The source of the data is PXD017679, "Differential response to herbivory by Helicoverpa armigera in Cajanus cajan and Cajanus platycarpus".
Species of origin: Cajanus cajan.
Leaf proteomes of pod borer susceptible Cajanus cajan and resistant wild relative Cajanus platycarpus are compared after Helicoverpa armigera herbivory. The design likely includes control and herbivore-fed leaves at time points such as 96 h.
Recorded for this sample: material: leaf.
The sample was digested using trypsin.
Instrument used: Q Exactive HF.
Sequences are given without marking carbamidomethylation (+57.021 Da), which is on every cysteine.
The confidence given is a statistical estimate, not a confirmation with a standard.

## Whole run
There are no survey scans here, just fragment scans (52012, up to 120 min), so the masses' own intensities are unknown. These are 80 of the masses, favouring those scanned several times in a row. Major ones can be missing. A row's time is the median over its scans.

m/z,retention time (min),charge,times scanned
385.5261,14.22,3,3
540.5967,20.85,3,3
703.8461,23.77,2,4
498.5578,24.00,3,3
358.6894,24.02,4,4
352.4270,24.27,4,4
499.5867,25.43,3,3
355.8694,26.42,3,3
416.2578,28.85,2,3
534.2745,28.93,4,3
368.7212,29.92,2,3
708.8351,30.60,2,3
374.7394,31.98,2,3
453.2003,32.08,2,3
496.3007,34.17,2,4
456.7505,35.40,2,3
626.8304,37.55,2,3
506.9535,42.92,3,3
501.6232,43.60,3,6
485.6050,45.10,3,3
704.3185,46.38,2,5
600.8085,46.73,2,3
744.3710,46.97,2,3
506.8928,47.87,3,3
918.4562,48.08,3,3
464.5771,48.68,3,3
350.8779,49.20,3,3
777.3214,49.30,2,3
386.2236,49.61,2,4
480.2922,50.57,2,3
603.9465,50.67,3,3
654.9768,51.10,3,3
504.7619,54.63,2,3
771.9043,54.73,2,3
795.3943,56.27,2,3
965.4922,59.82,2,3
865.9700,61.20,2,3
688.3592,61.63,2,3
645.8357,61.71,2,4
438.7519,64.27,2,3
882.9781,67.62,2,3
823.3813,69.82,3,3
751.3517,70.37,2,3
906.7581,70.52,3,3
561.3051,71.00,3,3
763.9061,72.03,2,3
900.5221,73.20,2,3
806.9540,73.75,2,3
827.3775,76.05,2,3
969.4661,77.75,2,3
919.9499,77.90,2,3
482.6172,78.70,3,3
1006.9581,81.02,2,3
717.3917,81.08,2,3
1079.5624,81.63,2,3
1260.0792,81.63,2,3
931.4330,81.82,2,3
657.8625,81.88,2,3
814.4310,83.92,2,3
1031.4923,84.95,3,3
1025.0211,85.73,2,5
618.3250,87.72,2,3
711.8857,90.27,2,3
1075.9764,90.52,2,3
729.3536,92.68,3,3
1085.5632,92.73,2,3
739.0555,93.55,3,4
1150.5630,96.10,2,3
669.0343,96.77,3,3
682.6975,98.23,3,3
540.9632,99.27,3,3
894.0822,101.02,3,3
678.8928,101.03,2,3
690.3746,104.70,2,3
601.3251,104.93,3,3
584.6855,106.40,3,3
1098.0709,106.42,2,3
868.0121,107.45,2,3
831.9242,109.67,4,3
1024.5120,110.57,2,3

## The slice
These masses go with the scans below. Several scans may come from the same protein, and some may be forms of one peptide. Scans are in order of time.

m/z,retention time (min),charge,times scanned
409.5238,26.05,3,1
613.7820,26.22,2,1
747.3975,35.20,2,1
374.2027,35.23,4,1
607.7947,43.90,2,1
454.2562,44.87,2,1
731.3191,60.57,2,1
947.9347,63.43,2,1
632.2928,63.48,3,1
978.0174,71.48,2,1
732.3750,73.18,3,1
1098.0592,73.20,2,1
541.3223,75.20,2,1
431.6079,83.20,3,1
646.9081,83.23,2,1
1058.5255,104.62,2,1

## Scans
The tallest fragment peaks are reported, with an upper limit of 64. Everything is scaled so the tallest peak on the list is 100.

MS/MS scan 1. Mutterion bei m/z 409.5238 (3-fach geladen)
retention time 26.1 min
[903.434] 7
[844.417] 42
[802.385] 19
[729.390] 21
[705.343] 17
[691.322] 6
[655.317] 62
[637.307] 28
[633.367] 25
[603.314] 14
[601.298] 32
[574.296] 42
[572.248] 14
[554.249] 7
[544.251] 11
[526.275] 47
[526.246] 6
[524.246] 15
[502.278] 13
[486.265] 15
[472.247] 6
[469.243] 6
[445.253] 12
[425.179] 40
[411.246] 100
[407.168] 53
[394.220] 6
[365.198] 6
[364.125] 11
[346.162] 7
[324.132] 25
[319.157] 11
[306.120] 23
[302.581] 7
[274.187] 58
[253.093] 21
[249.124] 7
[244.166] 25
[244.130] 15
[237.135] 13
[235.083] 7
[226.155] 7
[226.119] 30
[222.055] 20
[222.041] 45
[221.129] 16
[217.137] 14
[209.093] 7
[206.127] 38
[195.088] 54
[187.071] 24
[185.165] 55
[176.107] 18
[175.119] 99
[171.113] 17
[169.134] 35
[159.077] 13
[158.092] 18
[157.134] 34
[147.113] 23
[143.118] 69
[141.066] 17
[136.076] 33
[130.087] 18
Explained peaks:
m/z 158.092: y1-NH3
m/z 159.077: int GE-CO
m/z 175.119: y1
m/z 187.071: int GE
m/z 195.088: b2
m/z 206.127: y3++
m/z 221.129: int TF-CO
m/z 237.135: int HV
m/z 249.124: int TF
m/z 253.093: int DH
m/z 274.187: y2
m/z 306.120: b3-H2O
m/z 319.157: y5-H2O++
m/z 324.132: b3
m/z 394.220: y3-NH3
m/z 407.168: b4-H2O
m/z 411.246: y3
m/z 425.179: b4
m/z 526.275: y4
m/z 544.251: a5
m/z 572.248: b5
m/z 637.307: y5-H2O
m/z 655.317: y5
m/z 802.385: y6
m/z 903.434: y7
Putative IDs:
* HGETFEDHVR (confidence 99%)
Likely also present: AVLVDKDQNPK [z=3] - y1 147.113, b2 171.113, y2 244.166, y4 486.265, y5 601.298, y6 729.390, y7 844.417

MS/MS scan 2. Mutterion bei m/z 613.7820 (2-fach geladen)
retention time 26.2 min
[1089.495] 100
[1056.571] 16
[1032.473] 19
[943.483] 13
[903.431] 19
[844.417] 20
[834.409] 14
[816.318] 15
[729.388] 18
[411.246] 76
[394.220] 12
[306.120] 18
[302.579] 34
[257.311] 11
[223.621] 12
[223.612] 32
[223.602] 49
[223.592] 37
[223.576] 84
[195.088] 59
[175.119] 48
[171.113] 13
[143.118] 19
The same neutral mass as scan 1, at another charge and at about the same time. The peaks in common include that scan's b2, y1, y3 and y7.
Explained peaks:
m/z 175.119: y1
m/z 195.088: b2
m/z 306.120: b3-H2O
m/z 394.220: y3-NH3
m/z 411.246: y3
m/z 816.318: b7
m/z 903.431: y7
m/z 1032.473: y8
m/z 1089.495: y9
Putative IDs:
* HGETFEDHVR (confidence 99%)
Likely also present: AVLVDKDQNPK [z=2] - b2 171.113, y6 729.388, y7 844.417, y8 943.483, y9 1056.571

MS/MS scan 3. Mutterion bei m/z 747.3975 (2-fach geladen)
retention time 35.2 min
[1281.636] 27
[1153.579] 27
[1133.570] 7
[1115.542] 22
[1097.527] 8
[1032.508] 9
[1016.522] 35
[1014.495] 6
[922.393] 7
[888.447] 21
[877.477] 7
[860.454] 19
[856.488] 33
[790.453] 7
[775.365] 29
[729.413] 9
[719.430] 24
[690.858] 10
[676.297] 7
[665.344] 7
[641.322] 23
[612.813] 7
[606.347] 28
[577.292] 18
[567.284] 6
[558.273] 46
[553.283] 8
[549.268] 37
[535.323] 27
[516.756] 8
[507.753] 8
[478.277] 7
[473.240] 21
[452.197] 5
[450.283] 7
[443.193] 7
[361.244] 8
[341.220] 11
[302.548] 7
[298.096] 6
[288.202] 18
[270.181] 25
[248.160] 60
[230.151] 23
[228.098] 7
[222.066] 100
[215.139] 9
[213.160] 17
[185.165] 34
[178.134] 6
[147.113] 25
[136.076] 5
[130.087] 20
Explained peaks:
m/z 130.087: y1-NH3
m/z 147.113: y1
m/z 185.165: a2
m/z 213.160: b2
m/z 215.139: int TI
m/z 230.151: y2-H2O
m/z 248.160: y2
m/z 270.181: b3
m/z 298.096: int HC
m/z 341.220: b4
m/z 361.244: y3
m/z 450.283: a5
m/z 473.240: b9++
m/z 478.277: b5
m/z 507.753: b10-H2O++
m/z 516.756: b10++
m/z 558.273: b11-H2O++
m/z 567.284: b11++
m/z 577.292: y10++
m/z 606.347: y6
m/z 612.813: y11++
m/z 641.322: y12++
m/z 665.344: b13-H2O++
m/z 690.858: y13++
m/z 719.430: y7
m/z 775.365: b7
m/z 856.488: y8
m/z 860.454: a8
m/z 888.447: b8
m/z 1014.495: b10-H2O
m/z 1016.522: y9
m/z 1032.508: b10
m/z 1115.542: b11-H2O
m/z 1153.579: y10
m/z 1281.636: y12
Putative IDs:
* LVGAHCHLGSTITK (confidence 99%)

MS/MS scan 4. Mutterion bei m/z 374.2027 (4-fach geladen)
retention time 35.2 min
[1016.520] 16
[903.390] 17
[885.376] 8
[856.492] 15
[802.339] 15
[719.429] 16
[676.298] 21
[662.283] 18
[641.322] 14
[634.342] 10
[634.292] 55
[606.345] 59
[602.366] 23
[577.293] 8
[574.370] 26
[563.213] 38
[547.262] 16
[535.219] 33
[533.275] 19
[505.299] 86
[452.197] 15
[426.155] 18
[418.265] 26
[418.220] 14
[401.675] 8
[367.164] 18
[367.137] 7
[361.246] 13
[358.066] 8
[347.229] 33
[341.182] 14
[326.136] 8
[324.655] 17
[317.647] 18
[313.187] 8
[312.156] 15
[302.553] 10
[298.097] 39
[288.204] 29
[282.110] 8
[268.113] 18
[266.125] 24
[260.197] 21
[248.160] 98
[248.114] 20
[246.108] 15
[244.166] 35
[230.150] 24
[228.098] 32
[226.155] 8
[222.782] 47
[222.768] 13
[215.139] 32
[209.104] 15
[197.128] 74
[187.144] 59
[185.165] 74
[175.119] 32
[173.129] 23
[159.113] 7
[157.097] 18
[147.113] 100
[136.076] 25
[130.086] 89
Same neutral mass as scan 3, in a different charge state and at about the same time. Shared peaks include scan 3's y2, y3, y6, y7, y8, y9, y10++ and y12++.
Explained peaks:
m/z 130.086: y1-NH3
m/z 147.113: y1
m/z 185.165: a2
m/z 228.098: int GST-H2O
m/z 230.150: y2-H2O
m/z 246.108: int GST
m/z 248.160: y2
m/z 266.125: int GAH
m/z 361.246: y3
m/z 426.155: int GAHC
m/z 577.293: y10++
m/z 606.345: y6
m/z 641.322: y12++
m/z 719.429: y7
m/z 856.492: y8
m/z 1016.520: y9
Putative IDs:
* LVGAHCHLGSTITK (confidence 99%)

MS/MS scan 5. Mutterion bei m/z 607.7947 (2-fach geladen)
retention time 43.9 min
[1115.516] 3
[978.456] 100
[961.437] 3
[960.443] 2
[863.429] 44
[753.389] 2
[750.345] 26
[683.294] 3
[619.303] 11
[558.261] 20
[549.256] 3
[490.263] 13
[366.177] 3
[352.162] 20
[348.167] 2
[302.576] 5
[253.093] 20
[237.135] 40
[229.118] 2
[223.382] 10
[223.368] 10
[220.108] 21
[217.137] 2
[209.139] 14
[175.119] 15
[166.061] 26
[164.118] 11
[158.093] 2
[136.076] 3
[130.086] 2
Explained peaks:
m/z 158.093: y1-NH3
m/z 175.119: y1
m/z 209.139: a2
m/z 229.118: int DI
m/z 237.135: b2
m/z 253.093: int HD
m/z 352.162: b3
m/z 366.177: int HDI
m/z 490.263: y4
m/z 549.256: y9-H2O++
m/z 558.261: y9++
m/z 619.303: y5
m/z 750.345: y6
m/z 863.429: y7
m/z 960.443: y8-H2O
m/z 961.437: y8-NH3
m/z 978.456: y8
m/z 1115.516: y9
Putative IDs:
* VHDIMESVER (confidence 99%)

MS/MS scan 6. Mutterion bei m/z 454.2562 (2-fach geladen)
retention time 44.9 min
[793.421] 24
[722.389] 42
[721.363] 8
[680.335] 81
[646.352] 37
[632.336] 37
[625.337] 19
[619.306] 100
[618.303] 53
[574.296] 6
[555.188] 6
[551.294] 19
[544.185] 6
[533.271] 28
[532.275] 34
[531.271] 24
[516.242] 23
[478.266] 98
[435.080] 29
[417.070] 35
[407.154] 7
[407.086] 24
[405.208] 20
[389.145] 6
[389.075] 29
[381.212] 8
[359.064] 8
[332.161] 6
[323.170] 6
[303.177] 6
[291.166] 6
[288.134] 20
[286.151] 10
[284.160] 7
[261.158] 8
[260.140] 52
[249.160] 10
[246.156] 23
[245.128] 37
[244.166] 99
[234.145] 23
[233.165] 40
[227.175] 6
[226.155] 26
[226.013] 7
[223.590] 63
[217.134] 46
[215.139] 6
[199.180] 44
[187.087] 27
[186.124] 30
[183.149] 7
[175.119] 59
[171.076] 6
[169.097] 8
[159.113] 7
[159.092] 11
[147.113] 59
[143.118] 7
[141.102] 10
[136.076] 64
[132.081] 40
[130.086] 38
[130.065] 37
Explained peaks:
m/z 130.086: y1-NH3
m/z 147.113: y1
m/z 169.097: b2-NH3
m/z 186.124: b2
m/z 234.145: y2
m/z 381.212: y3
m/z 478.266: y4
m/z 625.337: y5
m/z 722.389: y6
Putative IDs:
* GKPFPFSK (confidence 99%)

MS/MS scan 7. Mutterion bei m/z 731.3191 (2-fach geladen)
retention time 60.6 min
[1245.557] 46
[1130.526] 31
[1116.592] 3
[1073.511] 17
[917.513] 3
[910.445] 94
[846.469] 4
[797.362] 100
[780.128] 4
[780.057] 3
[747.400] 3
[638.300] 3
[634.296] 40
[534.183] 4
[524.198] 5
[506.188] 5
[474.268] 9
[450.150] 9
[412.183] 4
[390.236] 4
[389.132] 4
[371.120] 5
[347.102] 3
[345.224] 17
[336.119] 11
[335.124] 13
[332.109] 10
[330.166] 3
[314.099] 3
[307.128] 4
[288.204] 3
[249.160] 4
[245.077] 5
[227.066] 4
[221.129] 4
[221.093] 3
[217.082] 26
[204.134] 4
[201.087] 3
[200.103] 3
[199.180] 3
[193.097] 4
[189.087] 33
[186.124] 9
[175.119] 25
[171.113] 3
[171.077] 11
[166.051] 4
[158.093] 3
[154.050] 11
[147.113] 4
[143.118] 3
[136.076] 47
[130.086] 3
Explained peaks:
m/z 136.076: immonium Y
m/z 143.118: int GL-CO
m/z 158.093: y1-NH3
m/z 171.113: int GL
m/z 175.119: y1
m/z 189.087: a2
m/z 193.097: int GY-CO
m/z 217.082: b2
m/z 221.093: int GY
m/z 227.066: int ED-H2O
m/z 245.077: int ED
m/z 288.204: y2
m/z 314.099: b3-H2O
m/z 332.109: b3
m/z 336.119: int DGY
m/z 345.224: y3
m/z 347.102: int CEG
m/z 371.120: b4-H2O
m/z 389.132: b4
m/z 474.268: y4
m/z 534.183: b5-H2O
m/z 634.296: y5
m/z 797.362: y6
m/z 910.445: y7
m/z 1073.511: y8
m/z 1130.526: y9
m/z 1245.557: y10
Putative IDs:
* SEDGYLYCEGLR (confidence 99%)

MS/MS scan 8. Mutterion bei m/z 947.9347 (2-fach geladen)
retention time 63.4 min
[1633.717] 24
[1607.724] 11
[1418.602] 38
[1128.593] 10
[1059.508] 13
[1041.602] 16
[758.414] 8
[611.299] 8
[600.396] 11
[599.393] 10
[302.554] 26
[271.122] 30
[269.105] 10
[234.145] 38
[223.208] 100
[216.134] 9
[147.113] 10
Explained peaks:
m/z 147.113: y1
m/z 216.134: y2-H2O
m/z 234.145: y2
m/z 271.122: b2-NH3
m/z 611.299: b5
m/z 1059.508: b8
m/z 1418.602: b11
m/z 1607.724: y14
Putative IDs:
* MRPPEYWVEDDGSVSK (confidence 90%)

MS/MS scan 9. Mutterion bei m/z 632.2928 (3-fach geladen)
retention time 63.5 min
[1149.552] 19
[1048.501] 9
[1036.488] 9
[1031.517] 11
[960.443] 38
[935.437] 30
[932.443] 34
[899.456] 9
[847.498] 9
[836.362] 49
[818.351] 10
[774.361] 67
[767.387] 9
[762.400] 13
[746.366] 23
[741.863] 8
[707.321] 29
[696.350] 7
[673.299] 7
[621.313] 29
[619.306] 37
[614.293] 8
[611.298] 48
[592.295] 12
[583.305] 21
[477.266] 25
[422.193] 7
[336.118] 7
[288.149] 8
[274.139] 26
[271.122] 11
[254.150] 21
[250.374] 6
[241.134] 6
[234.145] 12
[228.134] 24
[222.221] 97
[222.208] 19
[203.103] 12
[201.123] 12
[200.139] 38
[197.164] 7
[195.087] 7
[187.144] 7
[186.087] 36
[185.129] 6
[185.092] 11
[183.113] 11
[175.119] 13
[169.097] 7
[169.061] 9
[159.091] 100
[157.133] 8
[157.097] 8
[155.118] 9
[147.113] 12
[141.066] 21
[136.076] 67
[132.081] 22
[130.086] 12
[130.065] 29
Same neutral mass as scan 8, at another charge and at about the same time. Shared peaks include scan 8's b5, y1 and y2.
Explained peaks:
m/z 130.086: y1-NH3
m/z 136.076: immonium Y
m/z 147.113: y1
m/z 159.091: immonium W
m/z 234.145: y2
m/z 271.122: b2-NH3
m/z 274.139: int SVS
m/z 288.149: b2
m/z 477.266: y5
m/z 583.305: a5
m/z 592.295: y6
m/z 611.298: b5
m/z 673.299: int PPEYW
m/z 707.321: y7
m/z 746.366: a6
m/z 774.361: b6
m/z 818.351: y8-H2O
m/z 836.362: y8
m/z 932.443: a7
m/z 935.437: y9
m/z 960.443: b7
Putative IDs:
* MRPPEYWVEDDGSVSK (confidence 99%)

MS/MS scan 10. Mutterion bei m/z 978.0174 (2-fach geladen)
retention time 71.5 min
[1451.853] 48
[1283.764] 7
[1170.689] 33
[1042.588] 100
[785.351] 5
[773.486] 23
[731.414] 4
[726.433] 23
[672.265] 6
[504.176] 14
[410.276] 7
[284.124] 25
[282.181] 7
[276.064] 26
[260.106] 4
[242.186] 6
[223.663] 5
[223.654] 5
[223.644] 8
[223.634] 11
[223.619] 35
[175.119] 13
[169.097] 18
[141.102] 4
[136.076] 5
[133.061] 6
Explained peaks:
m/z 141.102: int PA-CO
m/z 169.097: int PA
m/z 175.119: y1
m/z 242.186: int IK
m/z 260.106: int CV
m/z 276.064: b2
m/z 282.181: int PAI
m/z 410.276: int PAIK
m/z 504.176: b4
m/z 672.265: b6
m/z 726.433: y14++
m/z 773.486: y7
m/z 785.351: b7
m/z 1042.588: y10
m/z 1170.689: y11
m/z 1283.764: y12
m/z 1451.853: y14
Putative IDs:
* DCVEPAIKPGN(+0.98)ATLTVIR (confidence 90%)

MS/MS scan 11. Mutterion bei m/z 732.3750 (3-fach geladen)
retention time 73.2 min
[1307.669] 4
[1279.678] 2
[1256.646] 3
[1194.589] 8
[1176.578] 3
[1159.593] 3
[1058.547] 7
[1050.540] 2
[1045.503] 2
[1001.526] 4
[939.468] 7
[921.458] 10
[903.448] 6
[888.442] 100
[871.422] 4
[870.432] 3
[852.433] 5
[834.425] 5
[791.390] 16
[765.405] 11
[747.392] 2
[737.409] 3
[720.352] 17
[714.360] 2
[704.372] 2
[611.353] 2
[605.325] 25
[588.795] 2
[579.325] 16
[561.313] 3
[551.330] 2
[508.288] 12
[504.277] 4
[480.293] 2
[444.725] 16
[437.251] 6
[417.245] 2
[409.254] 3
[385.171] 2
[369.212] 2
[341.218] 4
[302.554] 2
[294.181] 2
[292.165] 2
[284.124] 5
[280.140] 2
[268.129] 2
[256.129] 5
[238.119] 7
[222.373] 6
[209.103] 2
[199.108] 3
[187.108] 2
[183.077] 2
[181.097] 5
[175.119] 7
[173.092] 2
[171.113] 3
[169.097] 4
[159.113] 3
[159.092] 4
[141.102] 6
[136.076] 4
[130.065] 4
Explained peaks:
m/z 159.092: immonium W
m/z 159.113: a2
m/z 169.097: b2-H2O
m/z 171.113: int GL
m/z 175.119: y1
m/z 181.097: int PT-H2O
m/z 187.108: b2
m/z 199.108: int PT
m/z 209.103: int HA
m/z 238.119: int PTG-H2O
m/z 256.129: int PTG
m/z 280.140: int HAA
m/z 284.124: int PAD
m/z 369.212: int PTGL
m/z 385.171: int PADT
m/z 409.254: a4
m/z 417.245: y3
m/z 437.251: b4
m/z 444.725: y8++
m/z 480.293: a5
m/z 504.277: y4
m/z 508.288: b5
m/z 551.330: a6
m/z 561.313: b6-H2O
m/z 579.325: b6
m/z 588.795: b12-H2O++
m/z 605.325: y5
m/z 720.352: y6
m/z 737.409: a7
m/z 747.392: b7-H2O
m/z 765.405: b7
m/z 791.390: y7
m/z 834.425: b8-H2O
m/z 852.433: b8
m/z 870.432: y8-H2O
m/z 871.422: y8-NH3
m/z 888.442: y8
m/z 921.458: b9-H2O
m/z 939.468: b9
m/z 1001.526: y9
m/z 1058.547: y10
m/z 1159.593: y11
m/z 1176.578: b12-H2O
m/z 1194.589: b12
m/z 1256.646: y12
m/z 1279.678: a13
m/z 1307.669: b13
Putative IDs:
* SVLHAAWSSPTGLPADTSIER (confidence 99%)

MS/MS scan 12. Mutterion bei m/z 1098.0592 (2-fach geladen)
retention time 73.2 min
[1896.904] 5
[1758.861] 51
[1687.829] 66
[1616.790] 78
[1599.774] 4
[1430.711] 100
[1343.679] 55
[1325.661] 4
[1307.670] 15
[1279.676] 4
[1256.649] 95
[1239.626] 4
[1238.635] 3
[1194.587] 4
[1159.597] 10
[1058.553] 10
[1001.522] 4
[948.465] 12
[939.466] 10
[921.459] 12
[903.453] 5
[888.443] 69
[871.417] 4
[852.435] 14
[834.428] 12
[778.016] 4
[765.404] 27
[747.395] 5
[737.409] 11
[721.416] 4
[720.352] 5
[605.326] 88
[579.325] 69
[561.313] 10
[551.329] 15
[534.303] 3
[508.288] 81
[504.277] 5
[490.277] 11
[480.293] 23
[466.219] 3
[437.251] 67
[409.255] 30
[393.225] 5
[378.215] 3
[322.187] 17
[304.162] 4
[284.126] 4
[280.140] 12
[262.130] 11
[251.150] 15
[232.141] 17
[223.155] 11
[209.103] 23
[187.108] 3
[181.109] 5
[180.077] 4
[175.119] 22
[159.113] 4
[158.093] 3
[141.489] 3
The same neutral mass as scan 11, in a different charge state and at about the same time. Recurring here: scan 11's y4, y5, y6, y8, y9, y10, y11 and y12.
Explained peaks:
m/z 158.093: y1-NH3
m/z 159.113: a2
m/z 175.119: y1
m/z 181.109: int HA-CO
m/z 187.108: b2
m/z 209.103: int HA
m/z 223.155: int LH-CO
m/z 251.150: int LH
m/z 280.140: int HAA
m/z 284.126: int PAD
m/z 304.162: y2
m/z 322.187: int LHA
m/z 393.225: int LHAA
m/z 409.255: a4
m/z 437.251: b4
m/z 466.219: int HAAW
m/z 480.293: a5
m/z 490.277: b5-H2O
m/z 504.277: y4
m/z 508.288: b5
m/z 551.329: a6
m/z 561.313: b6-H2O
m/z 579.325: b6
m/z 605.326: y5
m/z 720.352: y6
m/z 737.409: a7
m/z 747.395: b7-H2O
m/z 765.404: b7
m/z 834.428: b8-H2O
m/z 852.435: b8
m/z 871.417: y8-NH3
m/z 888.443: y8
m/z 921.459: b9-H2O
m/z 939.466: b9
m/z 948.465: y18++
m/z 1001.522: y9
m/z 1058.553: y10
m/z 1159.597: y11
m/z 1194.587: b12
m/z 1238.635: y12-H2O
m/z 1239.626: y12-NH3
m/z 1256.649: y12
m/z 1279.676: a13
m/z 1307.670: b13
m/z 1325.661: y13-H2O
m/z 1343.679: y13
m/z 1430.711: y14
m/z 1599.774: y15-NH3
m/z 1616.790: y15
m/z 1687.829: y16
m/z 1758.861: y17
Putative IDs:
* SVLHAAWSSPTGLPADTSIER (confidence 99%)

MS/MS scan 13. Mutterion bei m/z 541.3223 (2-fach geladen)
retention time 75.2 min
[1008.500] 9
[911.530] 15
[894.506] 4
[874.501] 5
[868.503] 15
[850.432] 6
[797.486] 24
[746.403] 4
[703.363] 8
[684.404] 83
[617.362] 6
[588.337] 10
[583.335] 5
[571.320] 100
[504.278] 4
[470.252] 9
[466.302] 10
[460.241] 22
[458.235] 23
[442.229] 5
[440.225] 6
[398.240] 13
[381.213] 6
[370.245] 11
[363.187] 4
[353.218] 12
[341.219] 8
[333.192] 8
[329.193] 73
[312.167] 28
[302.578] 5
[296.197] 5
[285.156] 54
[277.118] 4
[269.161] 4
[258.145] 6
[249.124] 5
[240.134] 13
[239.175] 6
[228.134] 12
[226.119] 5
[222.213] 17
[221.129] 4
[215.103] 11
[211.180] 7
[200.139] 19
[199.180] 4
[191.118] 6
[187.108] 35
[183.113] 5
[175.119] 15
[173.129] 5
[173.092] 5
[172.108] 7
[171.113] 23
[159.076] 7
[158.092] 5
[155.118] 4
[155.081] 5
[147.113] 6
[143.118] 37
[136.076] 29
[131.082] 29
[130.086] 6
Explained peaks:
m/z 143.118: a2
m/z 155.081: int PG
m/z 158.092: y1-NH3
m/z 171.113: b2
m/z 175.119: y1
m/z 200.139: int LN-CO
m/z 228.134: int LN
m/z 285.156: b3
m/z 312.167: y3-NH3
m/z 329.193: y3
m/z 341.219: int LNL
m/z 370.245: a4
m/z 381.213: b4-NH3
m/z 398.240: b4
m/z 440.225: y4-H2O
m/z 458.235: y4
m/z 571.320: y5
m/z 684.404: y6
m/z 797.486: y7
m/z 894.506: y8-NH3
m/z 911.530: y8
Putative IDs:
* GLNLIIEPGR (confidence 99%)

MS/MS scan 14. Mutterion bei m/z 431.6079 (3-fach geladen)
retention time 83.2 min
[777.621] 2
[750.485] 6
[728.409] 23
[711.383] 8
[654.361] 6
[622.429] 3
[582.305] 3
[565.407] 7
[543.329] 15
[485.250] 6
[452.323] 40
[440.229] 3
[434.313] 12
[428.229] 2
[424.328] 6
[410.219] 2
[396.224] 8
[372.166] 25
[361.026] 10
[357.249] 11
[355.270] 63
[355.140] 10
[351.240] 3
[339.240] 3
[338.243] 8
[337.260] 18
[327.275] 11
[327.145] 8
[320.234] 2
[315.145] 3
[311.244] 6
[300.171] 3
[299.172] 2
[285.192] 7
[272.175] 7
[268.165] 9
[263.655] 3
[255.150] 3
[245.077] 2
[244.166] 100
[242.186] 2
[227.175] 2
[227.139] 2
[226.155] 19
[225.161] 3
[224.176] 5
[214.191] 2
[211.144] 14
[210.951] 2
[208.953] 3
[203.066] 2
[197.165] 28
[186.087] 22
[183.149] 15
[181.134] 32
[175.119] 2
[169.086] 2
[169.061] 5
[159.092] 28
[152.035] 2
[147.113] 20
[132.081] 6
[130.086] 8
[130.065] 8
Explained peaks:
m/z 130.086: y1-NH3
m/z 147.113: y1
m/z 159.092: immonium W
m/z 183.149: int IP-CO
m/z 186.087: int GQ
m/z 211.144: int IP
m/z 214.191: a2
m/z 224.176: b2-H2O
m/z 225.161: b2-NH3
m/z 226.155: y2-H2O
m/z 227.139: y2-NH3
m/z 227.175: int II
m/z 242.186: b2
m/z 244.166: y2
m/z 263.655: y4-NH3++
m/z 268.165: int PLG
m/z 272.175: int WL-CO
m/z 299.172: int LGQ
m/z 300.171: int WL
m/z 315.145: int QW
m/z 327.275: a3
m/z 337.260: b3-H2O
m/z 338.243: b3-NH3
m/z 339.240: y3-H2O
m/z 355.270: b3
m/z 357.249: y3
m/z 372.166: int GQW
m/z 396.224: int PLGQ
m/z 424.328: a4
m/z 428.229: int QWL
m/z 434.313: b4-H2O
m/z 452.323: b4
m/z 485.250: int LGQW
m/z 543.329: y4
m/z 565.407: b5
m/z 582.305: int PLGQW
m/z 622.429: b6
m/z 654.361: y5-NH3
m/z 711.383: y6-NH3
m/z 728.409: y6
m/z 750.485: b7
Putative IDs:
* KIIPLGQWLPK (confidence 99%)

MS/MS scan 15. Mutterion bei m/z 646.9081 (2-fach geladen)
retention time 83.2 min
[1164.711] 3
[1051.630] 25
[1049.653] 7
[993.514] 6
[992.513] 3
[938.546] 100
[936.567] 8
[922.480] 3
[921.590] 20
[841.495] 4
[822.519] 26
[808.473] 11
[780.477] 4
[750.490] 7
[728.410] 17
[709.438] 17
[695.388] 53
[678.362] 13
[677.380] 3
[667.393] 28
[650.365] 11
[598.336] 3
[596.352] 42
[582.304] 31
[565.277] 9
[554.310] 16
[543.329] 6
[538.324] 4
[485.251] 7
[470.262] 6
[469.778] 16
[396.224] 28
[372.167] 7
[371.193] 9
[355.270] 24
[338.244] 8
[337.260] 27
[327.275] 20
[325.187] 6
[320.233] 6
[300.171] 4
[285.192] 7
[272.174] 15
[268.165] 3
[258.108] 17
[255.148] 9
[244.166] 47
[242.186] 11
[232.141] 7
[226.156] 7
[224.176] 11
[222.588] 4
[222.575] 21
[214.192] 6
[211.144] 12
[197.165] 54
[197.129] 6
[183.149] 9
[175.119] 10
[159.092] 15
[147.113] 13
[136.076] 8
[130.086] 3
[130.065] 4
Same neutral mass as scan 14, in a different charge state and at about the same time. The peaks in common include scan 14's b2, b3, b7, y1, y2, y4 and y6.
Explained peaks:
m/z 130.086: y1-NH3
m/z 147.113: y1
m/z 159.092: immonium W
m/z 214.192: a2
m/z 224.176: b2-H2O
m/z 226.156: y2-H2O
m/z 242.186: b2
m/z 244.166: y2
m/z 268.165: int PLG
m/z 327.275: a3
m/z 337.260: b3-H2O
m/z 338.244: b3-NH3
m/z 355.270: b3
m/z 372.167: int GQW
m/z 396.224: int PLGQ
m/z 469.778: y8++
m/z 485.251: int LGQW
m/z 543.329: y4
m/z 582.304: int PLGQW
m/z 695.388: int PLGQWL
m/z 728.410: y6
m/z 750.490: b7
m/z 841.495: y7
m/z 936.567: b8
m/z 938.546: y8
m/z 1049.653: b9
m/z 1051.630: y9
m/z 1164.711: y10
Putative IDs:
* KIIPLGQWLPK (confidence 99%)

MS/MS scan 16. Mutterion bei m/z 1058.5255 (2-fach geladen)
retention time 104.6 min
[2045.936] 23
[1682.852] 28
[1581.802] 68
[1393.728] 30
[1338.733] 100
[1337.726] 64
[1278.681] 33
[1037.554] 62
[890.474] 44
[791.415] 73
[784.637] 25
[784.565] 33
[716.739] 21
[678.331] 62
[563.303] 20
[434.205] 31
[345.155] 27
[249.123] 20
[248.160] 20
Explained peaks:
m/z 248.160: y2
m/z 249.123: b2
m/z 345.155: b3-H2O
m/z 434.205: b4
m/z 563.303: y5
m/z 678.331: y6
m/z 791.415: y7
m/z 890.474: y8
m/z 1037.554: y9
m/z 1278.681: y11
m/z 1393.728: y12
m/z 1581.802: y14
m/z 1682.852: y15
Putative IDs:
* FTNATSTDLQFVIDDLSTK (confidence 99%)

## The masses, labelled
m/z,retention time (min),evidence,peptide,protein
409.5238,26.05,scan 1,HGETFEDHVR,diaminopimelate decarboxylase (A0A151TUY1)
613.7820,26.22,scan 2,HGETFEDHVR,diaminopimelate decarboxylase (A0A151TUY1)
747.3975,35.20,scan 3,LVGAHCHLGSTITK,diaminopimelate decarboxylase (A0A151TUY1)
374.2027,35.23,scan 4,LVGAHCHLGSTITK,diaminopimelate decarboxylase (A0A151TUY1)
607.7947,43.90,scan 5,VHDIMESVER,diaminopimelate decarboxylase (A0A151TUY1)
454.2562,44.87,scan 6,GKPFPFSK,Nuclear transport factor 2 domain-containing protein (A0A151SD15)
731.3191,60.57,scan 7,SEDGYLYCEGLR,diaminopimelate decarboxylase (A0A151TUY1)
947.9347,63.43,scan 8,MRPPEYWVEDDGSVSK,diaminopimelate decarboxylase (A0A151TUY1)
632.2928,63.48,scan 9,MRPPEYWVEDDGSVSK,diaminopimelate decarboxylase (A0A151TUY1)
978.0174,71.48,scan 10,DCVEPAIKPGN(+0.98)ATLTVIR,Nuclear transport factor 2 domain-containing protein (A0A151SD15)
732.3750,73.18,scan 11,SVLHAAWSSPTGLPADTSIER,"Gamma carbonic anhydrase-like 2, mitochondrial (A0A151RRH1)"
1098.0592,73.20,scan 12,SVLHAAWSSPTGLPADTSIER,"Gamma carbonic anhydrase-like 2, mitochondrial (A0A151RRH1)"
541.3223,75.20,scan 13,GLNLIIEPGR,diaminopimelate decarboxylase (A0A151TUY1)
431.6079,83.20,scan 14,KIIPLGQWLPK,"Gamma carbonic anhydrase-like 2, mitochondrial (A0A151RRH1)"
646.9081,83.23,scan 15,KIIPLGQWLPK,"Gamma carbonic anhydrase-like 2, mitochondrial (A0A151RRH1)"
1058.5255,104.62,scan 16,FTNATSTDLQFVIDDLSTK,Nuclear transport factor 2 domain-containing protein (A0A151SD15)

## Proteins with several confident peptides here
- Scans 1, 2, 3, 4, 5, 7, 8, 9 and 13: 6 peptides of diaminopimelate decarboxylase (KK1_010118, A0A151TUY1). These scans cover residues 73-94, 261-274, 337-346, 455-470 and 473-482 of its 487 residues.
- Scans 6, 10 and 16: 3 peptides of Nuclear transport factor 2 domain-containing protein (KK1_025405, A0A151SD15). These scans cover residues 125-143, 158-165 and 186-203 of its 219 residues.
- Scans 11, 12, 14 and 15: 2 peptides of Gamma carbonic anhydrase-like 2, mitochondrial (KK1_033351, A0A151RRH1). These scans cover residues 60-70 and 120-140 of its 255 residues.